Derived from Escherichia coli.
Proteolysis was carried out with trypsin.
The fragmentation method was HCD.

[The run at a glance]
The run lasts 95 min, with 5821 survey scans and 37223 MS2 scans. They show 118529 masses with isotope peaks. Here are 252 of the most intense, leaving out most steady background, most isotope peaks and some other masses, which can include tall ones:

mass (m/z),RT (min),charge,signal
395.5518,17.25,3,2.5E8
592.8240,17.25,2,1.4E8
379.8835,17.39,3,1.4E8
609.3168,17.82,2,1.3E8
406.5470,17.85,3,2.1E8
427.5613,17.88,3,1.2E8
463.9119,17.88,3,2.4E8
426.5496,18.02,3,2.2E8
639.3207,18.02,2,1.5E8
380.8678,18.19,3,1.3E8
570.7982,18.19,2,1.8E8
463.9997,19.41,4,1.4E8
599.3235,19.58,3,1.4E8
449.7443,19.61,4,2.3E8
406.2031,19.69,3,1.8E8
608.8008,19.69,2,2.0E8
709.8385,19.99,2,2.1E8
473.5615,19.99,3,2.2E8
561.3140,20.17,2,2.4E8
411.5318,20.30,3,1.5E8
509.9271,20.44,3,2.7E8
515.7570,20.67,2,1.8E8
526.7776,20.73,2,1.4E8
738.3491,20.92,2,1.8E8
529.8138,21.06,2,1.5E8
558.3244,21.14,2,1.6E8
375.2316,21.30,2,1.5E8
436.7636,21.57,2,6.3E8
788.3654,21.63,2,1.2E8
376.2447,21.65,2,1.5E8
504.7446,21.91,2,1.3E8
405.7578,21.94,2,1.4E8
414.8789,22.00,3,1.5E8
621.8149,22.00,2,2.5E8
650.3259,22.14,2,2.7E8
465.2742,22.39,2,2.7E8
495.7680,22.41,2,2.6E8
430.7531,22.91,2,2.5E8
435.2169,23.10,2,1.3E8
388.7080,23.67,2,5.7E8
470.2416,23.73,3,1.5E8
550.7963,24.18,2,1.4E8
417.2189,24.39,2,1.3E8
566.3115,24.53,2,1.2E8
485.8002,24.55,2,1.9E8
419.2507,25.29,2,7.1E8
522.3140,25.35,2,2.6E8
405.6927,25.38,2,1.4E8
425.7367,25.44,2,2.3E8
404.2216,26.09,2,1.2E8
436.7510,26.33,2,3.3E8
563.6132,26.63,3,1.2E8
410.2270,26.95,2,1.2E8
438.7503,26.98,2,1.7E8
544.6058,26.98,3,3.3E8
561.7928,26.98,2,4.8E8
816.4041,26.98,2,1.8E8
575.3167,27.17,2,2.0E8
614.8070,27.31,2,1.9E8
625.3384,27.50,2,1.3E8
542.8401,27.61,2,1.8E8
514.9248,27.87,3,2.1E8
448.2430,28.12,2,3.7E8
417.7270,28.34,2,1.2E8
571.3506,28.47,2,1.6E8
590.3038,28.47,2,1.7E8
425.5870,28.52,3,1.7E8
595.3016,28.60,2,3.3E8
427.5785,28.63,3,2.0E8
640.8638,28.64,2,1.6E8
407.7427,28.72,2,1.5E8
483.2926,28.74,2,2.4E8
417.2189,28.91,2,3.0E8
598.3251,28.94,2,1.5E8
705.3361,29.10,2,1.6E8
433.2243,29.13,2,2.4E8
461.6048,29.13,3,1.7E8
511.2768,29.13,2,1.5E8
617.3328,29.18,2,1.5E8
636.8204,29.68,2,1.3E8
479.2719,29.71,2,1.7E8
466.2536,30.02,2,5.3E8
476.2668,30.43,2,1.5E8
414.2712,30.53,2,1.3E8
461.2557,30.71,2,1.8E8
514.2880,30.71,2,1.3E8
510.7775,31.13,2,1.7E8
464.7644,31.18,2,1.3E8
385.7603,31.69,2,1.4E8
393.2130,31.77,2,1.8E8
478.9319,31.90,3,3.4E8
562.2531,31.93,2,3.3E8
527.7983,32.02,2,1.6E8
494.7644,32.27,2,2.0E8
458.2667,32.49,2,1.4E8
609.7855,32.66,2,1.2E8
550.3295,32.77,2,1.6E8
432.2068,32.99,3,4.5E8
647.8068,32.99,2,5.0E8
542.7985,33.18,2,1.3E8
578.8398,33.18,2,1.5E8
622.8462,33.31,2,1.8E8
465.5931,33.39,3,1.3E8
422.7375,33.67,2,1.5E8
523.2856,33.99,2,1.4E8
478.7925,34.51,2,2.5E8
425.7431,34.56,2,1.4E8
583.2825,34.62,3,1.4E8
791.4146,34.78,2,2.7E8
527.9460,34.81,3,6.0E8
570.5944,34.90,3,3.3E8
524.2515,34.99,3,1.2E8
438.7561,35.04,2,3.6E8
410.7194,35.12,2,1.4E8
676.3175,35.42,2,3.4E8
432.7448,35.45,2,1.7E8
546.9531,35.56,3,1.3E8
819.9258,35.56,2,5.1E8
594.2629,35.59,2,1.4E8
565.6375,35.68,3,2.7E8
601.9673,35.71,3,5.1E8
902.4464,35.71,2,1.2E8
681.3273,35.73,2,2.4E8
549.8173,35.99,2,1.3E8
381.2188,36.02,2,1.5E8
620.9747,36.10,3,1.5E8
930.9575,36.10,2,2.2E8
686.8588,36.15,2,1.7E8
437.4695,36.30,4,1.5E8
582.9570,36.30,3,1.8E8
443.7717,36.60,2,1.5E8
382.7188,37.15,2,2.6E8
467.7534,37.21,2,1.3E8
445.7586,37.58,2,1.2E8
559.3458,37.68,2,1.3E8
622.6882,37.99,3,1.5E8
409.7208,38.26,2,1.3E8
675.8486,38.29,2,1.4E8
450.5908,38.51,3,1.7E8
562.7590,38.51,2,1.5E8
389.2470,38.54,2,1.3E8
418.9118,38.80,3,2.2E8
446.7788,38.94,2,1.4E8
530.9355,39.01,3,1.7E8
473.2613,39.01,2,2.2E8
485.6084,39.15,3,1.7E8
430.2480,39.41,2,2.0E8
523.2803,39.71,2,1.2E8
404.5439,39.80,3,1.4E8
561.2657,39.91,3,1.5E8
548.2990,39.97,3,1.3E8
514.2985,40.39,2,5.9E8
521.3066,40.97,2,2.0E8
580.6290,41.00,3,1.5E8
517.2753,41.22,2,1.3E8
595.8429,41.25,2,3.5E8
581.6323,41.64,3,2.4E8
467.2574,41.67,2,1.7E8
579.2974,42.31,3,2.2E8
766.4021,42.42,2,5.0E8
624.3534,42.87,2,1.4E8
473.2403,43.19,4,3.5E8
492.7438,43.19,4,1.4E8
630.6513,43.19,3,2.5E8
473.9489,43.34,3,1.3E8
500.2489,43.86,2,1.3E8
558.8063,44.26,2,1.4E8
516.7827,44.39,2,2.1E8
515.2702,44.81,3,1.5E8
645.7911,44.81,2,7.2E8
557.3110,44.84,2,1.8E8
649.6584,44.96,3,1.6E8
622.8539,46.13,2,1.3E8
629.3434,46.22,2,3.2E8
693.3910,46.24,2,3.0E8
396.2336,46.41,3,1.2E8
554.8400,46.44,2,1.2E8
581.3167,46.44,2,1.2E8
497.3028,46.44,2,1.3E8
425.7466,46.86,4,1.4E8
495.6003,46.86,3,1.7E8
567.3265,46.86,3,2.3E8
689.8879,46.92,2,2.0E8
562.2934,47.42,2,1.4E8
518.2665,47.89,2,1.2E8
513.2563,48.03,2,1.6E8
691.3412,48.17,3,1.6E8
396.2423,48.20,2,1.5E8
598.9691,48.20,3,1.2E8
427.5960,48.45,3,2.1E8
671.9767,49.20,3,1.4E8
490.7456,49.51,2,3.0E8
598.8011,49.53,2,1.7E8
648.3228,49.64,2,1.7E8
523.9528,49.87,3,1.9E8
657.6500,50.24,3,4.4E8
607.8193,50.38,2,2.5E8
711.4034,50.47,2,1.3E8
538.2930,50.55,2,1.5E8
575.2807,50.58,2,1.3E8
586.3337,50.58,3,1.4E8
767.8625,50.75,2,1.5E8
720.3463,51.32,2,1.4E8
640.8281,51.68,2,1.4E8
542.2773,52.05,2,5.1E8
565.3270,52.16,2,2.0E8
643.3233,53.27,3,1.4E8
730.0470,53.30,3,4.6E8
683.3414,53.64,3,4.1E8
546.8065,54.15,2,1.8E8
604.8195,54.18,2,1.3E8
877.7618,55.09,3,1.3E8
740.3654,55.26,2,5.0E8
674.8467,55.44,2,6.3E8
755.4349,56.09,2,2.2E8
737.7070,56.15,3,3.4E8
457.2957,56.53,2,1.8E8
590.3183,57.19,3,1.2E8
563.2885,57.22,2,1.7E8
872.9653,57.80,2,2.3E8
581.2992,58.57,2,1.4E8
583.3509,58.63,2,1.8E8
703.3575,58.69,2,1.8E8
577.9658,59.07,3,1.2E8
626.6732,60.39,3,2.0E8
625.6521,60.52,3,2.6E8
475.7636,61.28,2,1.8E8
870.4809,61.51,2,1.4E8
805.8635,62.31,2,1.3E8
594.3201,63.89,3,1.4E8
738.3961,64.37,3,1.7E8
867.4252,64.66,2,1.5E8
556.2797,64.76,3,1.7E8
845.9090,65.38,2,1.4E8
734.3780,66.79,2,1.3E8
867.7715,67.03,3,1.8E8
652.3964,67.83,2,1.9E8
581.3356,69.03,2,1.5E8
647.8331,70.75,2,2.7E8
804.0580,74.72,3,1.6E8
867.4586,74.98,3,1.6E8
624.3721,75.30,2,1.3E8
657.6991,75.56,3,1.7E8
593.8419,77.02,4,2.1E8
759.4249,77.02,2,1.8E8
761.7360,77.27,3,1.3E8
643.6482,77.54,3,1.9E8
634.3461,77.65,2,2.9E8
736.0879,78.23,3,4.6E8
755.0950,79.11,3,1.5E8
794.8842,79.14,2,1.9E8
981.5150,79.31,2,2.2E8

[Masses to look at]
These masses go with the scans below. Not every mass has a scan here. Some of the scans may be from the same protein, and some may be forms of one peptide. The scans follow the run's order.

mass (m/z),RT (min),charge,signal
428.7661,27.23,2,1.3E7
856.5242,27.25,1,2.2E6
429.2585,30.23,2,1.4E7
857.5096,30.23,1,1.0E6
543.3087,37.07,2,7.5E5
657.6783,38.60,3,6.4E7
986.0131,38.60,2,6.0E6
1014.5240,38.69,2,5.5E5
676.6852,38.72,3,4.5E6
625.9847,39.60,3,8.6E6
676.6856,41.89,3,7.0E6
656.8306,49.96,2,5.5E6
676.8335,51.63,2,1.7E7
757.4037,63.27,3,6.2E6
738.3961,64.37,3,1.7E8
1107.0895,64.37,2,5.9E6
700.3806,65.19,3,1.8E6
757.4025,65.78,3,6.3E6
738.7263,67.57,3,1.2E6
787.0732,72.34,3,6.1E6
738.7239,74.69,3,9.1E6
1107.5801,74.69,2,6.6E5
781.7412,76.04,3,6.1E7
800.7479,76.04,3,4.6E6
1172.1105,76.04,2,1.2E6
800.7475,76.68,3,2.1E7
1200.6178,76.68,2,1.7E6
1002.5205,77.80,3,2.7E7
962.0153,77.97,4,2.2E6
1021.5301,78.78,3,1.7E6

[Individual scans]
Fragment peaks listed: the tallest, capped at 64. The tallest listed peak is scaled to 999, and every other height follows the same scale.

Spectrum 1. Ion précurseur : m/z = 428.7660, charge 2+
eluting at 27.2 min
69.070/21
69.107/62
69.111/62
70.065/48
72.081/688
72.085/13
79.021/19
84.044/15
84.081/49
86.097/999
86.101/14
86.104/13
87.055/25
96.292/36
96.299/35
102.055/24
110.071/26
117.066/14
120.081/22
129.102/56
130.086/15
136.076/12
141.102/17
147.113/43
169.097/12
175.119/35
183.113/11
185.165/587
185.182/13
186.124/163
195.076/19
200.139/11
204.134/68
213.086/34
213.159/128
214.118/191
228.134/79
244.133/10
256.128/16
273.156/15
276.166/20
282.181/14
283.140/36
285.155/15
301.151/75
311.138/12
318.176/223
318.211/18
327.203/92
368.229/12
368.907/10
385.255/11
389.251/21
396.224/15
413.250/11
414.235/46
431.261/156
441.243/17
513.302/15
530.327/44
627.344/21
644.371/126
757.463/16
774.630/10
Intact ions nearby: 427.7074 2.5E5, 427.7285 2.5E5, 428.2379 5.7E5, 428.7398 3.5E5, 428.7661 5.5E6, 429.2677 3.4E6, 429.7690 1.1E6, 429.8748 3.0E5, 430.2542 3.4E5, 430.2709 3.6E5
Best hit: VINVINGK
ID confidence: high
Runners-up: n/a
Fragment assignments:
147.113 y1 +K
204.134 y2 +G
318.176 y3 +N
431.261 y4 +I
530.327 y5 +V
644.371 y6 +N
757.463 y7 +I
213.159 b2 +VI
327.203 b3 +N
129.102 y1-H2O
130.086 y1-NH3
186.124 y2-H2O
301.151 y3-NH3
413.250 y4-H2O
414.235 y4-NH3
513.302 y5-NH3
627.344 y6-NH3
185.165 a2
200.139 internal IN-CO
214.118 internal NV
228.134 internal IN
285.155 internal ING
441.243 internal NVIN
72.081 imm(V)
84.081 imm(K-NH3)
86.097 imm(L/I)
87.055 imm(N)

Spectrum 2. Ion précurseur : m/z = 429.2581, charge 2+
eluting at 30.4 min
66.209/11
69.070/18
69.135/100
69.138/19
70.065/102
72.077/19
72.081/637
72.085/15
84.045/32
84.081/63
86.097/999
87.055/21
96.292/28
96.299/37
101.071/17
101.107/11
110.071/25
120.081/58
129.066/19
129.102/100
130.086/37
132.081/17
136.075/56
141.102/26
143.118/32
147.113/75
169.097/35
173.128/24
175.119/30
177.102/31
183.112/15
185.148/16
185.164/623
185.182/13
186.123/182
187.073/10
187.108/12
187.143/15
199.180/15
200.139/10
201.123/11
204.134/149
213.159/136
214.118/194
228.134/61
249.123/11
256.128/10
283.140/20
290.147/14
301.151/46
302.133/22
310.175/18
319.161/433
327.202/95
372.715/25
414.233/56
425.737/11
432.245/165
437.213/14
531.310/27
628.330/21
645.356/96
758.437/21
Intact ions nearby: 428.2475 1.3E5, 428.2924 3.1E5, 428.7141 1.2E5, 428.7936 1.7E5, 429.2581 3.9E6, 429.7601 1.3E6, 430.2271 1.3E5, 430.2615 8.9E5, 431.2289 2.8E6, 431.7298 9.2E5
Against scan 1, the neutral mass is about 0.98 Da heavier. Shared peaks include that scan's b2, b3, y1 and y2. Shifted by that mass: that scan's y3 to 319.161, y4 to 432.245, y5 to 531.310, y6 to 645.356, y7 to 758.437.
Best hit: VINVIN[+0.9840]GK
ID confidence: high
Runners-up: n/a
Fragment assignments:
147.113 y1 +K
204.134 y2 +G
319.161 y3 +N[+0.9840]
432.245 y4 +I
531.310 y5 +V
645.356 y6 +N
758.437 y7 +I
213.159 b2 +VI
327.202 b3 +N
129.102 y1-H2O
130.086 y1-NH3
186.123 y2-H2O
187.108 y2-NH3
301.151 y3-H2O
302.133 y3-NH3
414.233 y4-H2O
628.330 y6-NH3
310.175 b3-NH3
185.164 a2
200.139 internal IN-CO
214.118 internal NV
228.134 internal IN
72.081 imm(V)
84.081 imm(K-NH3)
86.097 imm(L/I)
87.055 imm(N)
101.107 imm(K)

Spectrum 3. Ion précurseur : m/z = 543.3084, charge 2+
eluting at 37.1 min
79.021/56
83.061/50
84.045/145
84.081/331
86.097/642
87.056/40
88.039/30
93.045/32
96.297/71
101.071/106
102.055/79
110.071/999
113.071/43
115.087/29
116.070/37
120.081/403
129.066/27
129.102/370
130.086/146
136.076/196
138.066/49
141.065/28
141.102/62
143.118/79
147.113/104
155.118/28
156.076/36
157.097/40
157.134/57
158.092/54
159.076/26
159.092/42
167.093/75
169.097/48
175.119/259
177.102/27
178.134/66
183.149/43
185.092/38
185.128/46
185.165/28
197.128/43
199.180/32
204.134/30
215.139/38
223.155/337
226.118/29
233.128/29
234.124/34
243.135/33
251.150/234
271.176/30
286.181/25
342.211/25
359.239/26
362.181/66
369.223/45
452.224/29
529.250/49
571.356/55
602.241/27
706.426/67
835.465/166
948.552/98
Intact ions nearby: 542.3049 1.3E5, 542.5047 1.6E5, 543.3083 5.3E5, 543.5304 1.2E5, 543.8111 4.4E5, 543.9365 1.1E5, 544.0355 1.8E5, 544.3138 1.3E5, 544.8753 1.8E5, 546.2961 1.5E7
Best hit: HLETFVAIR
ID confidence: high
Runners-up: n/a
Fragment assignments:
175.119 y1 +R
359.239 y3 +AI
706.426 y6 +TFV
835.465 y7 +E
948.552 y8 +L
251.150 b2 +HL
158.092 y1-NH3
271.176 y2-NH3
342.211 y3-NH3
362.181 b3-H2O
223.155 a2
157.134 internal AI-CO
185.128 internal AI
215.139 internal LE-CO
243.135 internal LE
84.045 imm(E-H2O)
86.097 imm(L/I)
102.055 imm(E)
110.071 imm(H)
120.081 imm(F)

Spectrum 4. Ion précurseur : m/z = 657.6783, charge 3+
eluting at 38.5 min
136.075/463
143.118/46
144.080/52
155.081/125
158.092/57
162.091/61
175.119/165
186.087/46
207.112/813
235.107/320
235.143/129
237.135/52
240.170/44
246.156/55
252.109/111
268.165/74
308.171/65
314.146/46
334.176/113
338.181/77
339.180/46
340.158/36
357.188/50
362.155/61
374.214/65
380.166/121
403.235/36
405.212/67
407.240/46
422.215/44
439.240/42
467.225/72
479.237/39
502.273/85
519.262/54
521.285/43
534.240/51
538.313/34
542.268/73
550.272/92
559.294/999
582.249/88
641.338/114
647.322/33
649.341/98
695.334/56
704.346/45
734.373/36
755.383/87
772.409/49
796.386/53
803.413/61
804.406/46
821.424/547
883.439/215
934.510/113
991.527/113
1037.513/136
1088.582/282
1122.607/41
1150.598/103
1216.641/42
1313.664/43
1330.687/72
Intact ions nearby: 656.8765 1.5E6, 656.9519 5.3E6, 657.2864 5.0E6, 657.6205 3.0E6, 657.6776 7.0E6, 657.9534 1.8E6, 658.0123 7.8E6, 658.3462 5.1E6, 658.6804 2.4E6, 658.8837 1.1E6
Best hit: SFVAVHNQPGLYVGQQAR
ID confidence: high
Runners-up: n/a
Fragment assignments:
175.119 y1 +R
246.156 y2 +A
374.214 y3 +Q
502.273 y4 +Q
559.294 y5 +G
821.424 y7 +YV
934.510 y8 +L
991.527 y9 +G
1088.582 y10 +P
1216.641 y11 +Q
1330.687 y12 +N
734.373 y13 2+ +H
235.107 b2 +SF
334.176 b3 +V
405.212 b4 +A
641.338 b6 +VH
755.383 b7 +N
883.439 b8 +Q
1037.513 b10 +PG
519.262 b10 2+
1150.598 b11 +L
1313.664 b12 +Y
158.092 y1-NH3
357.188 y3-NH3
542.268 y5-NH3
207.112 a2
1122.607 a11
155.081 internal PG
186.087 internal GQ
237.135 internal VH
252.109 internal HN
268.165 internal PGL
308.171 internal AVH
314.146 internal GQQ
340.158 internal NQP
380.166 internal HNQ
407.240 internal VAVH
422.215 internal AVHN
479.237 internal VHNQ
136.075 imm(Y)

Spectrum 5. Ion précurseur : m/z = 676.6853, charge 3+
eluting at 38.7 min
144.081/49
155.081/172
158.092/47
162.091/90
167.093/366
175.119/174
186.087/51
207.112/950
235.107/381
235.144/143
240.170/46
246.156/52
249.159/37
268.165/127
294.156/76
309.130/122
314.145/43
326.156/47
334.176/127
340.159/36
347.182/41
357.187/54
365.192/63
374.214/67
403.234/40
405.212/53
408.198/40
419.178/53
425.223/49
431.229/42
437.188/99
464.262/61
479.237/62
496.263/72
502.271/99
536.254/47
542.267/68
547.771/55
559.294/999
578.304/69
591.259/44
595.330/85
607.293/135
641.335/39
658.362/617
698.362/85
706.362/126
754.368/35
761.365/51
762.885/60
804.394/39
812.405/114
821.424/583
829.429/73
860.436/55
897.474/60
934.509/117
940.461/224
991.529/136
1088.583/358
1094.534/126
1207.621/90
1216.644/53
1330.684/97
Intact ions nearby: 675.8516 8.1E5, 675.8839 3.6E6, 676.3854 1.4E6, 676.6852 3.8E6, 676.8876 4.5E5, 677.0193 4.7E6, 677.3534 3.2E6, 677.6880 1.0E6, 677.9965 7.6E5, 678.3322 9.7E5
Compared with scan 4, this peptide measures about 57.02 Da heavier. Recurring here: scan 4's y4, y5, y7, y8, y9, y10, y11 and y12. Moved by the same mass, divided by the ion's charge: scan 4's b6 to 698.362, b7 to 812.405, b8 to 940.461, b10 to 1094.534, b10 2+ to 547.771.
Best hit: SFVAVH[+57.0215]NQPGLYVGQQAR
ID confidence: fairly high
Runners-up: n/a
Fragment assignments:
175.119 y1 +R
246.156 y2 +A
374.214 y3 +Q
502.271 y4 +Q
559.294 y5 +G
658.362 y6 +V
821.424 y7 +Y
934.509 y8 +L
991.529 y9 +G
1088.583 y10 +P
1216.644 y11 +Q
1330.684 y12 +N
762.885 y13 2+ +H[+57.0215]
897.474 y16 2+ +VAV
235.107 b2 +SF
334.176 b3 +V
405.212 b4 +A
698.362 b6 +VH[+57.0215]
812.405 b7 +N
940.461 b8 +Q
1094.534 b10 +PG
547.771 b10 2+
1207.621 b11 +L
158.092 y1-NH3
357.187 y3-NH3
542.267 y5-NH3
641.335 y6-NH3
804.394 y7-NH3
754.368 y13-NH3 2+
207.112 a2
155.081 internal PG
186.087 internal GQ
268.165 internal PGL
294.156 internal VH[+57.0215]
309.130 internal H[+57.0215]N
314.145 internal GQQ
340.159 internal NQP
365.192 internal AVH[+57.0215]
408.198 internal VH[+57.0215]N
431.229 internal PGLY
437.188 internal H[+57.0215]NQ
464.262 internal VAVH[+57.0215]
479.237 internal AVH[+57.0215]N
536.254 internal VH[+57.0215]NQ

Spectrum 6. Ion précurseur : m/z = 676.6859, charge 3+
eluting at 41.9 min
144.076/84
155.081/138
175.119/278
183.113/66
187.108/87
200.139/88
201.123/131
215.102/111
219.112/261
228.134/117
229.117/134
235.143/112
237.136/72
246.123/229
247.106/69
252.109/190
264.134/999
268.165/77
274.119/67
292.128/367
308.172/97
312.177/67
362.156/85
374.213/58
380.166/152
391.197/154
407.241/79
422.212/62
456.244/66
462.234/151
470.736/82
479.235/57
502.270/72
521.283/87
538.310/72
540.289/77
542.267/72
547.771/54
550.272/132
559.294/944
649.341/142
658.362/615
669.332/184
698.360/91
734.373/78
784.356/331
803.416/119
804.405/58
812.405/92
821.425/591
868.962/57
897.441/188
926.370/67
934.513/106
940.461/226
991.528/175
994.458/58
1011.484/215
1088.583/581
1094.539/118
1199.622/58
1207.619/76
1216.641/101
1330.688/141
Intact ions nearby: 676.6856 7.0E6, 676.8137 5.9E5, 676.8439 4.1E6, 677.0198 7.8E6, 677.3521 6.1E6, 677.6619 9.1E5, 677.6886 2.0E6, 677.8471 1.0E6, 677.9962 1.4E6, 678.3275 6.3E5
The same precursor as scan 5, but 3 min later. A modification may sit on another residue here, which would move the fragments between the two sites. Shared peaks include that scan's y5, y6, y7, y8, y9, y10, y11 and y12.
Best hit: [+57.0215]-SFVAVHNQPGLYVGQQAR
ID confidence: medium
Runners-up: n/a
Fragment assignments:
175.119 y1 +R
374.213 y3 +QA
502.270 y4 +Q
559.294 y5 +G
658.362 y6 +V
821.425 y7 +Y
934.513 y8 +L
991.528 y9 +G
1088.583 y10 +P
1216.641 y11 +Q
1330.688 y12 +N
734.373 y13 2+ +H
868.962 y16 2+ +VAV
292.128 b2 +[+57.0215]-SF
391.197 b3 +V
462.234 b4 +A
698.360 b6 +VH
812.405 b7 +N
940.461 b8 +Q
470.736 b8 2+
1094.539 b10 +PG
547.771 b10 2+
1207.619 b11 +L
542.267 y5-NH3
804.405 y7-NH3
1199.622 y11-NH3
274.119 b2-H2O
264.134 a2
155.081 internal PG
237.136 internal VH
252.109 internal HN
268.165 internal PGL
308.172 internal AVH
380.166 internal HNQ
407.241 internal VAVH
422.212 internal AVHN
479.235 internal VHNQ

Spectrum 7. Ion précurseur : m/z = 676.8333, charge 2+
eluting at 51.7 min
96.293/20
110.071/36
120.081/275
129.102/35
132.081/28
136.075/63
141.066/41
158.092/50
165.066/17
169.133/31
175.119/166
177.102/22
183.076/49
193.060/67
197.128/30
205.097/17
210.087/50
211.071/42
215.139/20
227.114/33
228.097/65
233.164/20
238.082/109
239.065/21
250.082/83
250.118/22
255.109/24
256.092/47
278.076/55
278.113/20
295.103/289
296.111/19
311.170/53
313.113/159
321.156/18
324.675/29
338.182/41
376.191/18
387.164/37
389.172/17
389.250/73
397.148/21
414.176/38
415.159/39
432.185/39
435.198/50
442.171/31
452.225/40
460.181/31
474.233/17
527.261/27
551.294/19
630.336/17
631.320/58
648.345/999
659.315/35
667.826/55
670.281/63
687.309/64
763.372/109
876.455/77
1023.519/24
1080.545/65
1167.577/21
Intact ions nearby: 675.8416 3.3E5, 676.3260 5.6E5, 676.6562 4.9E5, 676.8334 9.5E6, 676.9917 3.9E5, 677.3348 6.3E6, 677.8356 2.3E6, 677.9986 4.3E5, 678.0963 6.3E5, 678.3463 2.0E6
Best hit: [+57.0215]-QSGFLDPVNYR
ID confidence: fairly high
Runners-up: n/a
Fragment assignments:
175.119 y1 +R
338.182 y2 +Y
452.225 y3 +N
551.294 y4 +V
648.345 y5 +P
324.675 y5 2+
763.372 y6 +D
876.455 y7 +L
1023.519 y8 +F
1080.545 y9 +G
1167.577 y10 +S
321.156 y2-NH3
435.198 y3-NH3
631.320 y5-NH3
255.109 b2-H2O
256.092 b2-NH3
313.113 b3-NH3
460.181 b4-NH3
687.309 b6-H2O
158.092 a1
667.826 prec-H2O 2+
169.133 internal PV-CO
177.102 internal GF-CO
197.128 internal PV
205.097 internal GF
250.118 internal NY-CO
278.113 internal NY
311.170 internal PVN
474.233 internal PVNY
120.081 imm(F)
136.075 imm(Y)

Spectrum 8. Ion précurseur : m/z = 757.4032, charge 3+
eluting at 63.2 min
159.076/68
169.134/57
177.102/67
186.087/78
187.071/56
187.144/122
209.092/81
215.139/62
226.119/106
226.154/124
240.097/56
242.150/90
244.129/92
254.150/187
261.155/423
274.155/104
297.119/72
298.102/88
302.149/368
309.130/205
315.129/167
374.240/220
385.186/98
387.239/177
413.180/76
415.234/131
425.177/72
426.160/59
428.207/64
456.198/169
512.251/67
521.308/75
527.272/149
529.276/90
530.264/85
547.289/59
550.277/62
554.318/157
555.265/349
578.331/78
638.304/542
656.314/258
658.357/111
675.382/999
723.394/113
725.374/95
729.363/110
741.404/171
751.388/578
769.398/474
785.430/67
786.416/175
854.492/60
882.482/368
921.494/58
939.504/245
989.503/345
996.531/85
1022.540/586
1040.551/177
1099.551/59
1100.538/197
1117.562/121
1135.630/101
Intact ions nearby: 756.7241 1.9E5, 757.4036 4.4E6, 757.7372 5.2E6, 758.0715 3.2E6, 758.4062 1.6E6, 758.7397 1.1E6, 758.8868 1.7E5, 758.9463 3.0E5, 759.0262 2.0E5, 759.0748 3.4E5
Best hit: [+57.0215]-NHFVTILGTIQGEQPGFINK
ID confidence: medium
Runners-up: NH[+57.0215]FVTILGTIQGEQPGFINK (very low)
Fragment assignments for the leading candidate:
261.155 y2 +NK
374.240 y3 +I
521.308 y4 +F
578.331 y5 +G
675.382 y6 +P
989.503 y9 +GEQ
1117.562 y10 +Q
309.130 b2 +[+57.0215]-NH
456.198 b3 +F
555.265 b4 +V
656.314 b5 +T
769.398 b6 +I
882.482 b7 +L
939.504 b8 +G
1040.551 b9 +T
244.129 y2-NH3
658.357 y6-NH3
786.416 y7-NH3
1099.551 y10-H2O
1100.538 y10-NH3
550.277 y10-H2O 2+
638.304 b5-H2O
921.494 b8-H2O
1022.540 b9-H2O
1135.630 b10-H2O
725.374 b13-H2O 2+
428.207 a3
527.272 a4
741.404 a6
854.492 a7
159.076 internal GT
186.087 internal QG
187.071 internal GE
187.144 internal TI-CO
215.139 internal TI
226.119 internal QP
242.150 internal IQ
297.119 internal QGE-H2O
302.149 internal PGF
315.129 internal QGE
415.234 internal PGFI
529.276 internal PGFIN

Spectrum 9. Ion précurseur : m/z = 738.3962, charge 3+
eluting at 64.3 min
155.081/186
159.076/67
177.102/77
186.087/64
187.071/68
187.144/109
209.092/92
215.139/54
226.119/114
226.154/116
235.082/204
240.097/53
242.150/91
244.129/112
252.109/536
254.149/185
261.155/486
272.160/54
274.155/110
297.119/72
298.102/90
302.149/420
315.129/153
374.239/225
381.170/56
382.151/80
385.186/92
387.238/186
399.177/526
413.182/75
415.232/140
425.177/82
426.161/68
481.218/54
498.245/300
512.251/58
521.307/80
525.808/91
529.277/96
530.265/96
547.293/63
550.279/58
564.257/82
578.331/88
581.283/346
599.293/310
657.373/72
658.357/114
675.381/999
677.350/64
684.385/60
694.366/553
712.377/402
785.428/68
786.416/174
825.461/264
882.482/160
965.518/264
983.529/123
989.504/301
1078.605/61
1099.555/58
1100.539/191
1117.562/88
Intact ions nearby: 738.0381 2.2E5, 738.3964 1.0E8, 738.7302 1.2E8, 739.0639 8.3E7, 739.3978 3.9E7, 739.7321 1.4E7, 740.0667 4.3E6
Best hit: NHFVTILGTIQGEQPGFINK
ID confidence: high
Runners-up: n/a
Fragment assignments:
261.155 y2 +NK
374.239 y3 +I
521.307 y4 +F
578.331 y5 +G
675.381 y6 +P
989.504 y9 +GEQ
1117.562 y10 +Q
252.109 b2 +NH
399.177 b3 +F
498.245 b4 +V
599.293 b5 +T
712.377 b6 +I
825.461 b7 +L
882.482 b8 +G
983.529 b9 +T
244.129 y2-NH3
658.357 y6-NH3
786.416 y7-NH3
1099.555 y10-H2O
1100.539 y10-NH3
550.279 y10-H2O 2+
235.082 b2-NH3
381.170 b3-H2O
382.151 b3-NH3
481.218 b4-NH3
581.283 b5-H2O
694.366 b6-H2O
965.518 b9-H2O
1078.605 b10-H2O
684.385 a6
155.081 internal PG
159.076 internal GT
186.087 internal QG
187.071 internal GE
187.144 internal TI-CO
215.139 internal TI
226.119 internal QP
242.150 internal IQ
254.149 internal LGT-H2O
272.160 internal LGT
297.119 internal QGE-H2O
302.149 internal PGF
315.129 internal QGE
415.232 internal PGFI
529.277 internal PGFIN

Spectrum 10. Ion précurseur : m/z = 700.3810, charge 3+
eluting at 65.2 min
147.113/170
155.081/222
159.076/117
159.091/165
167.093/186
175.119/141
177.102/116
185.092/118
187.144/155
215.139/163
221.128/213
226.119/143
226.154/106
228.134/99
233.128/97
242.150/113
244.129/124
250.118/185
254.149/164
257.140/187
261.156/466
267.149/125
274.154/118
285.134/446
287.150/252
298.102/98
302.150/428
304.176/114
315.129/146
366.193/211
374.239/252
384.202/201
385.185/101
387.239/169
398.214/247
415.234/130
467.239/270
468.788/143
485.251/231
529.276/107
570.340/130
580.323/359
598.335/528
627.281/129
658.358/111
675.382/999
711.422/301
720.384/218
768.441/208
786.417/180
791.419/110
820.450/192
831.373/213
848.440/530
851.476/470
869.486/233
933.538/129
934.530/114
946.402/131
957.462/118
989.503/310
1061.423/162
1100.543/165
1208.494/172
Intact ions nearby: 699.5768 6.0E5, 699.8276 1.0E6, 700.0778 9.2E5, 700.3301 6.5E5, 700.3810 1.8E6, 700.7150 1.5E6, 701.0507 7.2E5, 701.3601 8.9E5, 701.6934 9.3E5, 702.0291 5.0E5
Compared with scan 9, this peptide measures about 114.05 Da lighter. Recurring here: scan 9's y2, y3, y6 and y9. Shifted by that mass: that scan's b3 to 285.134 (b2 here), b4 to 384.202 (b3 here), b5 to 485.251 (b4 here), b6 to 598.335 (b5 here), b7 to 711.422 (b6 here).
Best hit: HFVTILGTIQGEQPGFINK
ID confidence: high
Runners-up: n/a
Fragment assignments:
147.113 y1 +K
261.156 y2 +N
374.239 y3 +I
675.382 y6 +PGF
989.503 y9 +GEQ
285.134 b2 +HF
384.202 b3 +V
485.251 b4 +T
598.335 b5 +I
711.422 b6 +L
768.441 b7 +G
869.486 b8 +T
244.129 y2-NH3
658.358 y6-NH3
786.417 y7-NH3
1100.543 y10-NH3
366.193 b3-H2O
467.239 b4-H2O
580.323 b5-H2O
851.476 b8-H2O
257.140 a2
570.340 a5
155.081 internal PG
159.076 internal GT
187.144 internal TI-CO
215.139 internal TI
226.119 internal QP
228.134 internal IN
242.150 internal IQ
302.150 internal PGF
315.129 internal QGE
415.234 internal PGFI
529.276 internal PGFIN

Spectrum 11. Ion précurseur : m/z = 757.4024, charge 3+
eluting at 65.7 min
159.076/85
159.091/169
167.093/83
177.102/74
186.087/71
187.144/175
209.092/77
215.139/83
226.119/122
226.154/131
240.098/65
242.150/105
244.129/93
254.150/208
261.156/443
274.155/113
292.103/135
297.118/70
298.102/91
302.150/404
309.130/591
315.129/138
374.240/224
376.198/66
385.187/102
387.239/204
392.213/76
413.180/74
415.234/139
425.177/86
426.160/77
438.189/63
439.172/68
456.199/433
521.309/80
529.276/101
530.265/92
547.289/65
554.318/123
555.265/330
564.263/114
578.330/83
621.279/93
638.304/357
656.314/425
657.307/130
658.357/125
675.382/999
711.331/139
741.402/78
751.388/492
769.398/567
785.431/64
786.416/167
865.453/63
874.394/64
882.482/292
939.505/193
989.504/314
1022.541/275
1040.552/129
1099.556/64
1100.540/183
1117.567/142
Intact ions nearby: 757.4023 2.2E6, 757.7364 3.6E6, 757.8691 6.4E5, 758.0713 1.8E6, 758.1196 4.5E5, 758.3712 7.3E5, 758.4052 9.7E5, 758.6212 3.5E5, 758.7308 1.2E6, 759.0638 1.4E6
Against scan 9, this peptide measures about 57.02 Da heavier. Recurring here: scan 9's y2, y3, y4, y5, y6, y9 and y10. Moved by the same mass: scan 9's b2 to 309.130, b3 to 456.199, b4 to 555.265, b5 to 656.314, b6 to 769.398.
Best hit: [+57.0215]-NHFVTILGTIQGEQPGFINK
ID confidence: medium
Runners-up: NH[+57.0215]FVTILGTIQGEQPGFINK (very low)
Fragment assignments for the leading candidate:
261.156 y2 +NK
374.240 y3 +I
521.309 y4 +F
578.330 y5 +G
675.382 y6 +P
989.504 y9 +GEQ
1117.567 y10 +Q
309.130 b2 +[+57.0215]-NH
456.199 b3 +F
555.265 b4 +V
656.314 b5 +T
769.398 b6 +I
882.482 b7 +L
939.505 b8 +G
1040.552 b9 +T
244.129 y2-NH3
658.357 y6-NH3
786.416 y7-NH3
1099.556 y10-H2O
1100.540 y10-NH3
292.103 b2-NH3
438.189 b3-H2O
439.172 b3-NH3
638.304 b5-H2O
376.198 b6-H2O 2+
865.453 b7-NH3
1022.541 b9-H2O
741.402 a6
159.076 internal GT
186.087 internal QG
187.144 internal TI-CO
215.139 internal TI
226.119 internal QP
242.150 internal IQ
297.118 internal QGE-H2O
302.150 internal PGF
315.129 internal QGE
415.234 internal PGFI
529.276 internal PGFIN

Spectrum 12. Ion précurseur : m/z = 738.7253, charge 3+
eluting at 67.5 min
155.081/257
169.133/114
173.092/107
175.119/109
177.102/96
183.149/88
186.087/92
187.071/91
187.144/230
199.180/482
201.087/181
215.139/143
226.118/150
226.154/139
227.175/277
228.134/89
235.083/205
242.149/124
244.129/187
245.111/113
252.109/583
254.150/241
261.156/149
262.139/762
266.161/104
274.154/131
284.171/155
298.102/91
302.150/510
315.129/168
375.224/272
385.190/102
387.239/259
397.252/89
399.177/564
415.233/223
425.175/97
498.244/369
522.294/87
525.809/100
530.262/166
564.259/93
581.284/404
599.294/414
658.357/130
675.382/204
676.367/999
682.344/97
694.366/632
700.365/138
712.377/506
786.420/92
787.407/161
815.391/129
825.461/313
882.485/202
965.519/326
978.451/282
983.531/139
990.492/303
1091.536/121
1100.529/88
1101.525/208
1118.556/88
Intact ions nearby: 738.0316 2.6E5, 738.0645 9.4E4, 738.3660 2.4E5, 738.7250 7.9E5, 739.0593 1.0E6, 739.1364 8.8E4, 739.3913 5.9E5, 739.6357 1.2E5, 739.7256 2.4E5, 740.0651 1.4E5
Against scan 9, this peptide measures about 0.99 Da heavier. Recurring here: that scan's b2, b3, b4, b5, b6, b7, b8 and b9. Moved by the same mass: scan 9's y2 to 262.139, y3 to 375.224, y4 to 522.294, y6 to 676.367, y9 to 990.492.
Best hit: NHFVTILGTIQGEQPGFIN[+0.9840]K
ID confidence: fairly high
Runners-up: n/a
Fragment assignments:
262.139 y2 +N[+0.9840]K
375.224 y3 +I
522.294 y4 +F
676.367 y6 +PG
990.492 y9 +GEQ
1118.556 y10 +Q
252.109 b2 +NH
399.177 b3 +F
498.244 b4 +V
599.294 b5 +T
712.377 b6 +I
825.461 b7 +L
882.485 b8 +G
983.531 b9 +T
244.129 y2-H2O
245.111 y2-NH3
1100.529 y10-H2O
1101.525 y10-NH3
235.083 b2-NH3
581.284 b5-H2O
694.366 b6-H2O
965.519 b9-H2O
155.081 internal PG
186.087 internal QG
187.071 internal GE
187.144 internal TI-CO
199.180 internal IL-CO
215.139 internal TI
226.118 internal QP
227.175 internal IL
242.149 internal IQ
302.150 internal PGF
315.129 internal QGE
415.233 internal PGFI
530.262 internal PGFIN[+0.9840]

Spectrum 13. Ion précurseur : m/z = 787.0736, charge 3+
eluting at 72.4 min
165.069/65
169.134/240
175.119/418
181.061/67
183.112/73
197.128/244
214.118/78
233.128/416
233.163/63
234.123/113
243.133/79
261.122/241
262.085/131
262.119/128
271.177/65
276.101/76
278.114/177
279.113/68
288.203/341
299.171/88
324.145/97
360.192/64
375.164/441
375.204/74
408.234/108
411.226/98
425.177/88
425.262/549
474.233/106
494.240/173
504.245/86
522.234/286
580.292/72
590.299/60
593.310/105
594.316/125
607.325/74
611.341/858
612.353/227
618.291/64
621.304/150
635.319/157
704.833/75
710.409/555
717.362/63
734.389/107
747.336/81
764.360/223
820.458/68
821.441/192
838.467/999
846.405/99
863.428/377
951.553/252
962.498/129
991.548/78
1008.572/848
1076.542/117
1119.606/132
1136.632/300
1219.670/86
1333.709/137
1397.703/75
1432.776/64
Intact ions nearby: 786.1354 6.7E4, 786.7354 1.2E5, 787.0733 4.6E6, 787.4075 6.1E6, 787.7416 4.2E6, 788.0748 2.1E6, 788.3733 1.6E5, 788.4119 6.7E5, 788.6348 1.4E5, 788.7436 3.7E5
Best hit: VPYNFLEVNM[+15.9949]QGIQVWHLR
ID confidence: fairly high
Runners-up: n/a
Fragment assignments:
175.119 y1 +R
288.203 y2 +L
425.262 y3 +H
611.341 y4 +W
710.409 y5 +V
838.467 y6 +Q
951.553 y7 +I
1008.572 y8 +G
1136.632 y9 +Q
1397.703 y11 +NM[+15.9949]
197.128 b2 +VP
360.192 b3 +Y
474.233 b4 +N
621.304 b5 +F
734.389 b6 +L
863.428 b7 +E
962.498 b8 +V
1076.542 b9 +N
271.177 y2-NH3
408.234 y3-NH3
594.316 y4-NH3
821.441 y6-NH3
411.226 y6-NH3 2+
991.548 y8-NH3
1119.606 y9-NH3
1219.670 y10-CH4SO
1333.709 y11-CH4SO
1432.776 y12-CH4SO
717.362 b6-NH3
846.405 b7-NH3
169.134 a2
593.310 a5
214.118 internal VN
233.128 internal PY-CO
234.123 internal NF-CO
243.133 internal LE
261.122 internal PY
262.085 internal NM[+15.9949]
262.119 internal NF
276.101 internal M[+15.9949]Q
278.114 internal YN
299.171 internal QGI
324.145 internal WH
375.164 internal PYN
375.204 internal NFL
504.245 internal NFLE
522.234 internal PYNF
635.319 internal PYNFL
764.360 internal PYNFLE

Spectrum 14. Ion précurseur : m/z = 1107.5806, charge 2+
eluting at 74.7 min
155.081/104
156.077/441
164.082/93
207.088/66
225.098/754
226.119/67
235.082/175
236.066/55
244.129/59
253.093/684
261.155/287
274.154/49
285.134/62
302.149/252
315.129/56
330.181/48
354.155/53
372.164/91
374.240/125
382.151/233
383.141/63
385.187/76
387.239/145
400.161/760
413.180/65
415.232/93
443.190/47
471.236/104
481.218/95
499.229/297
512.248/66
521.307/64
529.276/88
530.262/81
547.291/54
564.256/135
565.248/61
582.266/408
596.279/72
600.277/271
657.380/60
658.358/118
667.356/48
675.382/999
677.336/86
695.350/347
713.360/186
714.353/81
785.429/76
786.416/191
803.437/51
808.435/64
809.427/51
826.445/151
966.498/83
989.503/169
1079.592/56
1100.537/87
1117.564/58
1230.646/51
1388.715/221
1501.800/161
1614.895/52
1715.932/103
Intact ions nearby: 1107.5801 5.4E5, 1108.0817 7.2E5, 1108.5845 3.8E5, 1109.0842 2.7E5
Relative to scan 9, this peptide measures about 0.98 Da heavier. Recurring here: scan 9's y2, y3, y4, y6, y9 and y10. Moved by the same mass: that scan's b2 to 253.093, b3 to 400.161, b4 to 499.229, b5 to 600.277, b6 to 713.360.
Best hit: N[+0.9840]HFVTILGTIQGEQPGFINK
ID confidence: high
Runners-up: n/a
Fragment assignments:
261.155 y2 +NK
374.240 y3 +I
521.307 y4 +F
675.382 y6 +PG
803.437 y7 +Q
989.503 y9 +GE
1117.564 y10 +Q
1230.646 y11 +I
1388.715 y13 +GT
1501.800 y14 +L
1614.895 y15 +I
1715.932 y16 +T
253.093 b2 +N[+0.9840]H
400.161 b3 +F
499.229 b4 +V
600.277 b5 +T
713.360 b6 +I
826.445 b7 +L
244.129 y2-NH3
658.358 y6-NH3
786.416 y7-NH3
1100.537 y10-NH3
235.082 b2-H2O
236.066 b2-NH3
382.151 b3-H2O
481.218 b4-H2O
582.266 b5-H2O
695.350 b6-H2O
808.435 b7-H2O
966.498 b9-H2O
1079.592 b10-H2O
225.098 a2
372.164 a3
471.236 a4
155.081 internal PG
226.119 internal QP
285.134 internal HF
302.149 internal PGF
315.129 internal QGE
415.232 internal PGFI
443.190 internal QGEQ
529.276 internal PGFIN

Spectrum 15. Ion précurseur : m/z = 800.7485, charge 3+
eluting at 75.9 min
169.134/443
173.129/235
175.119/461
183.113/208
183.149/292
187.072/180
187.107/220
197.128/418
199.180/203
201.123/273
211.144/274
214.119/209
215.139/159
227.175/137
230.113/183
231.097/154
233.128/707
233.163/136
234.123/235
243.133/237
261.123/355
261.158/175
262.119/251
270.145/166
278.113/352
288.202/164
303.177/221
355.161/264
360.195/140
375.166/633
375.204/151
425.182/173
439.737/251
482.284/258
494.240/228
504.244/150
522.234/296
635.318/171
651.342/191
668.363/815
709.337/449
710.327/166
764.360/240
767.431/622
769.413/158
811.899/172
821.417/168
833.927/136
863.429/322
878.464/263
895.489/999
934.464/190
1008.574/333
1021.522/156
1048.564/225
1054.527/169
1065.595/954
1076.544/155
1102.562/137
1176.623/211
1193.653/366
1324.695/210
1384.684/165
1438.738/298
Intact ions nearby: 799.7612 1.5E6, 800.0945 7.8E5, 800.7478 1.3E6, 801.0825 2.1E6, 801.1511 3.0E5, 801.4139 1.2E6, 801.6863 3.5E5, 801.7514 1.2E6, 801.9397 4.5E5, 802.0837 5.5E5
Against scan 13, this peptide measures about 41.02 Da heavier. Recurring here: scan 13's b2, b3, b7, b9, y1 and y2. Shifted by that mass: scan 13's y11 to 1438.738.
Best hit: VPYNFLEVNMQGIQVWH[+57.0215]LR
ID confidence: fairly high
Runners-up: n/a
Fragment assignments:
175.119 y1 +R
288.202 y2 +L
482.284 y3 +H[+57.0215]
668.363 y4 +W
767.431 y5 +V
895.489 y6 +Q
1008.574 y7 +I
1065.595 y8 +G
1193.653 y9 +Q
1324.695 y10 +M
1438.738 y11 +N
769.413 y12 2+ +V
833.927 y13 2+ +E
1102.562 y17 2+
197.128 b2 +VP
360.195 b3 +Y
863.429 b7
1076.544 b9 +VN
651.342 y4-NH3
878.464 y6-NH3
439.737 y6-NH3 2+
1048.564 y8-NH3
1176.623 y9-NH3
169.134 a2
214.119 internal VN
215.139 internal LE-CO
233.128 internal PY-CO
233.163 internal FL-CO
234.123 internal NF-CO
243.133 internal LE
261.123 internal PY
261.158 internal FL
262.119 internal NF
278.113 internal YN
375.166 internal PYN
375.204 internal NFL
425.182 internal YNF
504.244 internal NFLE
522.234 internal PYNF
635.318 internal PYNFL
764.360 internal PYNFLE

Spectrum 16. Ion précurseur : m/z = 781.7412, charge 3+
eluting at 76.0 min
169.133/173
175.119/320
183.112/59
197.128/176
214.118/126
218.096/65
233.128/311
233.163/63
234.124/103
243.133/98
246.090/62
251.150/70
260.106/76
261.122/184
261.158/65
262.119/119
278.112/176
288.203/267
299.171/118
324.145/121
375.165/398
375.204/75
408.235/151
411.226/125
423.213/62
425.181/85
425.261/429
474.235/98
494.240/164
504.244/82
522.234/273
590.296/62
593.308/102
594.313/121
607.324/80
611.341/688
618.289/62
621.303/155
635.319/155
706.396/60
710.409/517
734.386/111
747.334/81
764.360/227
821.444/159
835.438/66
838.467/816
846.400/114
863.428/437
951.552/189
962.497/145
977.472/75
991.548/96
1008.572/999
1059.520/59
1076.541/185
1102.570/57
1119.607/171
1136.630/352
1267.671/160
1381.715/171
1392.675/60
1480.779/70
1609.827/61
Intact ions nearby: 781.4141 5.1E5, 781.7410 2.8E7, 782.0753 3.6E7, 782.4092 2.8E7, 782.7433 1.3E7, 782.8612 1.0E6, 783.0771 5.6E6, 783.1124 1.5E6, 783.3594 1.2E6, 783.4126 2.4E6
Relative to scan 15, the neutral mass is about 57.02 Da lighter. Shared peaks include that scan's b2, b7, b9, y1 and y2. Moved by the same mass: scan 15's y3 to 425.261, y4 to 611.341, y5 to 710.409, y6 to 838.467, y7 to 951.552.
Best hit: VPYNFLEVNMQGIQVWHLR
ID confidence: high
Runners-up: n/a
Fragment assignments:
175.119 y1 +R
288.203 y2 +L
425.261 y3 +H
611.341 y4 +W
710.409 y5 +V
838.467 y6 +Q
951.552 y7 +I
1008.572 y8 +G
1136.630 y9 +Q
1267.671 y10 +M
1381.715 y11 +N
1480.779 y12 +V
1609.827 y13 +E
197.128 b2 +VP
474.235 b4 +YN
621.303 b5 +F
734.386 b6 +L
863.428 b7 +E
962.497 b8 +V
1076.541 b9 +N
408.235 y3-NH3
594.313 y4-NH3
821.444 y6-NH3
411.226 y6-NH3 2+
991.548 y8-NH3
1119.607 y9-NH3
846.400 b7-NH3
1059.520 b9-NH3
169.133 a2
593.308 a5
706.396 a6
835.438 a7
214.118 internal VN
218.096 internal NM-CO
233.128 internal PY-CO
233.163 internal FL-CO
234.124 internal NF-CO
243.133 internal LE
246.090 internal NM
251.150 internal HL
260.106 internal MQ
261.122 internal PY
261.158 internal FL
262.119 internal NF
278.112 internal YN
299.171 internal QGI
324.145 internal WH
375.165 internal PYN
375.204 internal NFL
423.213 internal VWH
425.181 internal YNF
504.244 internal NFLE
522.234 internal PYNF
635.319 internal PYNFL
764.360 internal PYNFLE

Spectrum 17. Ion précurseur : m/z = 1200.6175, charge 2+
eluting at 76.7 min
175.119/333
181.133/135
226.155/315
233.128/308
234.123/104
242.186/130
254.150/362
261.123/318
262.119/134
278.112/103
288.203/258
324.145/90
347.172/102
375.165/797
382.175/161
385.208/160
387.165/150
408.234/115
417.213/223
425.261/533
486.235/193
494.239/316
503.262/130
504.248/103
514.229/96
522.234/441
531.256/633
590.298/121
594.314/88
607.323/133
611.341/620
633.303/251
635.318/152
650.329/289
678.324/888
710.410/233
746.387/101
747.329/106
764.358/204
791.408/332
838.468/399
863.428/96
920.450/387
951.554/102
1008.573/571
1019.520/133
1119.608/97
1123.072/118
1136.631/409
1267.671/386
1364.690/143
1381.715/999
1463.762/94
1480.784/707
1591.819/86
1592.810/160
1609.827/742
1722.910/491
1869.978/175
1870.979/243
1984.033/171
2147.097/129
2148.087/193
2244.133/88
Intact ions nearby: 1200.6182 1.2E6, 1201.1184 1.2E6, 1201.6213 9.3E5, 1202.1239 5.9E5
Relative to scan 16, the neutral mass is about 57.02 Da heavier. Recurring here: that scan's y6, y7, y8, y9, y10, y11, y12 and y13. Shifted by that mass: that scan's b2 to 254.150, b4 to 531.256, b5 to 678.324, b6 to 791.408, b7 to 920.450.
Best hit: [+57.0215]-VPYNFLEVNMQGIQVWHLR
ID confidence: fairly high
Runners-up: n/a
Fragment assignments:
175.119 y1 +R
288.203 y2 +L
425.261 y3 +H
611.341 y4 +W
710.410 y5 +V
838.468 y6 +Q
951.554 y7 +I
1008.573 y8 +G
1136.631 y9 +Q
1267.671 y10 +M
1381.715 y11 +N
1480.784 y12 +V
1609.827 y13 +E
1722.910 y14 +L
1869.978 y15 +F
1984.033 y16 +N
2147.097 y17 +Y
2244.133 y18 +P
254.150 b2 +[+57.0215]-VP
417.213 b3 +Y
531.256 b4 +N
678.324 b5 +F
791.408 b6 +L
920.450 b7 +E
1019.520 b8 +V
408.234 y3-NH3
594.314 y4-NH3
1119.608 y9-NH3
1364.690 y11-NH3
1463.762 y12-NH3
1591.819 y13-H2O
1592.810 y13-NH3
514.229 b4-NH3
226.155 a2
503.262 a4
650.329 a5
233.128 internal PY-CO
234.123 internal NF-CO
261.123 internal PY
262.119 internal NF
278.112 internal YN
324.145 internal WH
375.165 internal PYN
504.248 internal NFLE
522.234 internal PYNF
635.318 internal PYNFL
764.358 internal PYNFLE
1870.979 y15 iso1
2148.087 y17 iso1

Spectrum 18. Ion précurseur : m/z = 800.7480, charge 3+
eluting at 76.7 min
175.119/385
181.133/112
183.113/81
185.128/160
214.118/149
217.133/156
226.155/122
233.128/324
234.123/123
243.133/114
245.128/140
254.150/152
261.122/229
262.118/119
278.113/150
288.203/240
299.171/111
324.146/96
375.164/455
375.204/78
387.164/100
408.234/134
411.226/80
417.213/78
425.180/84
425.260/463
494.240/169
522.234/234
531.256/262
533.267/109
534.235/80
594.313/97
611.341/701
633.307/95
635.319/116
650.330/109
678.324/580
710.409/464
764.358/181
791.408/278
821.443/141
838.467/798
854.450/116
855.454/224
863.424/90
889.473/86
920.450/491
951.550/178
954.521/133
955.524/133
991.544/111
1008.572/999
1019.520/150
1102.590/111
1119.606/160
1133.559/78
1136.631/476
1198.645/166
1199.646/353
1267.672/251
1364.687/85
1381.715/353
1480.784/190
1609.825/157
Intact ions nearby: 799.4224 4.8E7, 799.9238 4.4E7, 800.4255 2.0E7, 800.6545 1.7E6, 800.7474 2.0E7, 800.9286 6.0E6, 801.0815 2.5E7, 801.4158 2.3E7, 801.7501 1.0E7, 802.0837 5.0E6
Same neutral mass as scan 17, at another charge and at about the same time. Shared peaks include scan 17's y6, y7, y8, y9, y10, y11, y12 and y13.
Best hit: [+57.0215]-VPYNFLEVNMQGIQVWHLR
ID confidence: medium
Runners-up: n/a
Fragment assignments:
175.119 y1 +R
288.203 y2 +L
425.260 y3 +H
611.341 y4 +W
710.409 y5 +V
838.467 y6 +Q
951.550 y7 +I
1008.572 y8 +G
1136.631 y9 +Q
1267.672 y10 +M
1381.715 y11 +N
1480.784 y12 +V
1609.825 y13 +E
254.150 b2 +[+57.0215]-VP
417.213 b3 +Y
531.256 b4 +N
678.324 b5 +F
791.408 b6 +L
920.450 b7 +E
1019.520 b8 +V
1133.559 b9 +N
408.234 y3-NH3
594.313 y4-NH3
821.443 y6-NH3
411.226 y6-NH3 2+
991.544 y8-NH3
1119.606 y9-NH3
1364.687 y11-NH3
226.155 a2
650.330 a5
214.118 internal VN
233.128 internal PY-CO
234.123 internal NF-CO
243.133 internal LE
261.122 internal PY
262.118 internal NF
278.113 internal YN
299.171 internal QGI
324.146 internal WH
375.164 internal PYN
375.204 internal NFL
425.180 internal YNF
522.234 internal PYNF
635.319 internal PYNFL
764.358 internal PYNFLE

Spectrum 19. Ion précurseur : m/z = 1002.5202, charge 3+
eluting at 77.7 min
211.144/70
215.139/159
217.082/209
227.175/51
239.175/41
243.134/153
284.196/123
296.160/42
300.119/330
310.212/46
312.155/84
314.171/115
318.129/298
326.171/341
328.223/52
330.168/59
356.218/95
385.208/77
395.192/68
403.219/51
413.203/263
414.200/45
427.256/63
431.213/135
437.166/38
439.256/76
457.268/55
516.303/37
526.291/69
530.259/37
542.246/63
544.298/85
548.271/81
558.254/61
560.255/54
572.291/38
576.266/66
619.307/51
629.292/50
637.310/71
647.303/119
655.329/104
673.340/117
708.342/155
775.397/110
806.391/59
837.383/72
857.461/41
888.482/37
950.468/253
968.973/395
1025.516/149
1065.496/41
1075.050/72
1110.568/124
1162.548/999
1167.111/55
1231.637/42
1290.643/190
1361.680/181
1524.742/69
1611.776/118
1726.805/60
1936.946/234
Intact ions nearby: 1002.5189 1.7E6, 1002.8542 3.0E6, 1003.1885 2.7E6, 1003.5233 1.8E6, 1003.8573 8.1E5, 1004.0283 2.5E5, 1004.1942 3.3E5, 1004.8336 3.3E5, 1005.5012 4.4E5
Best hit: TDTLLEIAVLPLDSYAKPDIEANYQGR
ID confidence: high
Runners-up: n/a
Fragment assignments:
637.310 y5
708.342 y6 +A
837.383 y7 +E
950.468 y8 +I
1065.496 y9 +D
1162.548 y10 +P
1290.643 y11 +K
1361.680 y12 +A
1524.742 y13 +Y
1611.776 y14 +S
806.391 y14 2+
1726.805 y15 +D
1936.946 y17 +PL
968.973 y17 2+
1025.516 y18 2+ +L
1075.050 y19 2+ +V
1110.568 y20 2+ +A
1167.111 y21 2+ +I
1231.637 y22 2+ +E
217.082 b2 +TD
318.129 b3 +T
431.213 b4 +L
544.298 b5 +L
673.340 b6 +E
857.461 b8 +IA
300.119 b3-H2O
413.203 b4-H2O
526.291 b5-H2O
655.329 b6-H2O
403.219 a4
516.303 a5
211.144 internal LP
215.139 internal TL
227.175 internal LL
243.134 internal LE
284.196 internal IAV
296.160 internal EIA-H2O
310.212 internal VLP
312.155 internal DTL-H2O
314.171 internal EIA
326.171 internal PLD
328.223 internal TLL
330.168 internal DTL
356.218 internal LLE
427.256 internal LEIA
437.166 internal DSYA
439.256 internal LPLD
457.268 internal TLLE
576.266 internal PLDSY
647.303 internal PLDSYA

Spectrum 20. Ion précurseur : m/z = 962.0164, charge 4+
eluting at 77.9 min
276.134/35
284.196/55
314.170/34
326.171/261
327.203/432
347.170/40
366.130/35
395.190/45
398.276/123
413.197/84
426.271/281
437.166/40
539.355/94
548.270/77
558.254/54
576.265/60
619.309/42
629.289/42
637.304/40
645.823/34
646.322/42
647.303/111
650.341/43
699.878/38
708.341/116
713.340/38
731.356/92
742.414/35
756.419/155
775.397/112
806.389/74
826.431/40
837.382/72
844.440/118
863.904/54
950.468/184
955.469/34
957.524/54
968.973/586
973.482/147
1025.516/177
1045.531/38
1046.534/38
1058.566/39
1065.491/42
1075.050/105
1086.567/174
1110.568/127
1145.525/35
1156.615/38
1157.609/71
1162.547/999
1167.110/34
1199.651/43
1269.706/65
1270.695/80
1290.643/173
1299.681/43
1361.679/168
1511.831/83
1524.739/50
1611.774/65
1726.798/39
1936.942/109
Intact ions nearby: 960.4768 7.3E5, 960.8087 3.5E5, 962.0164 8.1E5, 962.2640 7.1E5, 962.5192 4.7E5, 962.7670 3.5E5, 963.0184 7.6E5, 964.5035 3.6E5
Best hit: VINVIN[+0.9840]GKTDTLLEIAVLPLDSYAKPDIEANYQGR at M+1
ID confidence: fairly high
Runners-up: n/a
Fragment assignments:
637.304 y5
708.341 y6 +A
837.382 y7 +E
950.468 y8 +I
1065.491 y9 +D
1162.547 y10 +P
1290.643 y11 +K
645.823 y11 2+
1361.679 y12 +A
1524.739 y13 +Y
1611.774 y14 +S
806.389 y14 2+
1726.798 y15 +D
863.904 y15 2+
1936.942 y17 +PL
968.973 y17 2+
646.322 y17 3+
1025.516 y18 2+ +L
1075.050 y19 2+ +V
1110.568 y20 2+ +A
1167.110 y21 2+ +I
327.203 b3 +VIN
426.271 b4 +V
539.355 b5 +I
1156.615 b11
1269.706 b12 +L
1511.831 b14 +LE
756.419 b14 2+
1145.525 y10-NH3
398.276 a4
284.196 internal IAV
314.170 internal EIA
326.171 internal PLD
366.130 internal DSY
437.166 internal DSYA
576.265 internal PLDSY
647.303 internal PLDSYA
1157.609 b11 iso1

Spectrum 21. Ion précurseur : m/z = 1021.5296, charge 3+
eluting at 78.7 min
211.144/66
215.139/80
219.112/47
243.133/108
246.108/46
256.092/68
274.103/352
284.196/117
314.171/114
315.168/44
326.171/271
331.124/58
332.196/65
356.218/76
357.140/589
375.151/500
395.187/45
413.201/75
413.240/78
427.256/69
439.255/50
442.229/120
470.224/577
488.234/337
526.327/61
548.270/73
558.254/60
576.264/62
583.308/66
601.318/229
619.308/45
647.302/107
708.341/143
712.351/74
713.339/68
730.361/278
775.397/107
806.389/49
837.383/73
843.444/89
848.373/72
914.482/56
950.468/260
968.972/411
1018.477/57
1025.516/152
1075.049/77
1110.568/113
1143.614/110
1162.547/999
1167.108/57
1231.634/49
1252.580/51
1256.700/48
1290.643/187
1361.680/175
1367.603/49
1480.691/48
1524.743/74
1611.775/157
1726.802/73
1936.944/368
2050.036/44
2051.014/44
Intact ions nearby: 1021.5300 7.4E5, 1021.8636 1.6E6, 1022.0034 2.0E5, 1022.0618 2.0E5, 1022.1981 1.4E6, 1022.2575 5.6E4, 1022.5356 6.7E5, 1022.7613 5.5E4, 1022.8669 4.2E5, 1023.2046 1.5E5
Relative to scan 19, the neutral mass is about 57.03 Da heavier. The peaks in common include scan 19's y15, y17, y17 2+, y18 2+, y19 2+, y20 2+, y21 2+ and y22 2+. Moved by the same mass: that scan's b2 to 274.103, b3 to 375.151, b4 to 488.234, b5 to 601.318, b6 to 730.361.
Best hit: [+57.0215]-TDTLLEIAVLPLDSYAKPDIEANYQGR
ID confidence: medium
Runners-up: n/a
Fragment assignments:
708.341 y6
837.383 y7 +E
950.468 y8 +I
1162.547 y10 +PD
1290.643 y11 +K
1361.680 y12 +A
1524.743 y13 +Y
1611.775 y14 +S
806.389 y14 2+
1726.802 y15 +D
1936.944 y17 +PL
968.972 y17 2+
2050.036 y18 +L
1025.516 y18 2+
1075.049 y19 2+ +V
1110.568 y20 2+ +A
1167.108 y21 2+ +I
1231.634 y22 2+ +E
274.103 b2 +[+57.0215]-TD
375.151 b3 +T
488.234 b4 +L
601.318 b5 +L
730.361 b6 +E
843.444 b7 +I
914.482 b8 +A
256.092 b2-H2O
357.140 b3-H2O
470.224 b4-H2O
583.308 b5-H2O
712.351 b6-H2O
246.108 a2
211.144 internal LP
215.139 internal TL
243.133 internal LE
284.196 internal IAV
314.171 internal EIA
326.171 internal PLD
356.218 internal LLE
413.201 internal PLDS
413.240 internal EIAV
427.256 internal LEIA
439.255 internal LPLD
576.264 internal PLDSY
647.302 internal PLDSYA

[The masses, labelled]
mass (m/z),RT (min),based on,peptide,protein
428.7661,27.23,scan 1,VINVINGK,slp
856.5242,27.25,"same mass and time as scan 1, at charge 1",VINVINGK,slp
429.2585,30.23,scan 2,VINVIN[+0.9840]GK,slp
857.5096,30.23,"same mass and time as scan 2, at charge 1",VINVIN[+0.9840]GK,slp
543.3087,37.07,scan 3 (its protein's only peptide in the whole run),HLETFVAIR,MotA/TolQ/ExbB proton channel domain-containing protein (A0A9Q6ZLW6) (rests on one peptide)
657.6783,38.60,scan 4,SFVAVHNQPGLYVGQQAR,slp
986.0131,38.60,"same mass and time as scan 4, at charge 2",SFVAVHNQPGLYVGQQAR,slp
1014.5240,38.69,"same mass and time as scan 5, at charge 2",SFVAVH[+57.0215]NQPGLYVGQQAR,slp
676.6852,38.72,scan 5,SFVAVH[+57.0215]NQPGLYVGQQAR,slp
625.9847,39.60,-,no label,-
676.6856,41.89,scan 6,[+57.0215]-SFVAVHNQPGLYVGQQAR (uncertain),"slp, if the peptide is right"
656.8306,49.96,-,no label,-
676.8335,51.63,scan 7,[+57.0215]-QSGFLDPVNYR,slp
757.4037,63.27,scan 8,[+57.0215]-NHFVTILGTIQGEQPGFINK (uncertain),"slp, if the peptide is right"
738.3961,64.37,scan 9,NHFVTILGTIQGEQPGFINK,slp
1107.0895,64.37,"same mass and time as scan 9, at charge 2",NHFVTILGTIQGEQPGFINK,slp
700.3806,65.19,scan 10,HFVTILGTIQGEQPGFINK,slp
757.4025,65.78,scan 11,[+57.0215]-NHFVTILGTIQGEQPGFINK (uncertain),"slp, if the peptide is right"
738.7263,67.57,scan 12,NHFVTILGTIQGEQPGFIN[+0.9840]K,slp
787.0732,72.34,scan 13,VPYNFLEVNM[+15.9949]QGIQVWHLR,slp
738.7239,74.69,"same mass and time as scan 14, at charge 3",N[+0.9840]HFVTILGTIQGEQPGFINK,slp
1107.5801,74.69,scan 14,N[+0.9840]HFVTILGTIQGEQPGFINK,slp
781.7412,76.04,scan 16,VPYNFLEVNMQGIQVWHLR,slp
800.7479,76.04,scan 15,VPYNFLEVNMQGIQVWH[+57.0215]LR,slp
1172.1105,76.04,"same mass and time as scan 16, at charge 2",VPYNFLEVNMQGIQVWHLR,slp
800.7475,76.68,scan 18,[+57.0215]-VPYNFLEVNMQGIQVWHLR (uncertain),"slp, if the peptide is right"
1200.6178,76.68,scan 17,[+57.0215]-VPYNFLEVNMQGIQVWHLR,slp
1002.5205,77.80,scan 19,TDTLLEIAVLPLDSYAKPDIEANYQGR,a variant or close relative of slp
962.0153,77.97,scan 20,VINVIN[+0.9840]GKTDTLLEIAVLPLDSYAKPDIEANYQGR at M+1,a variant or close relative of slp
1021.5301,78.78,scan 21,[+57.0215]-TDTLLEIAVLPLDSYAKPDIEANYQGR (uncertain),"a variant or close relative of slp, if the peptide is right"

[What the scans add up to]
- Scans 1, 2, 4, 5, 7, 9, 10, 12, 13, 14, 15, 16, 17, 19 and 20: 8 peptides of Outer membrane protein Slp (slp, P37194) or of its close relatives. Scans 6, 8, 11, 18 and 21 may belong here too.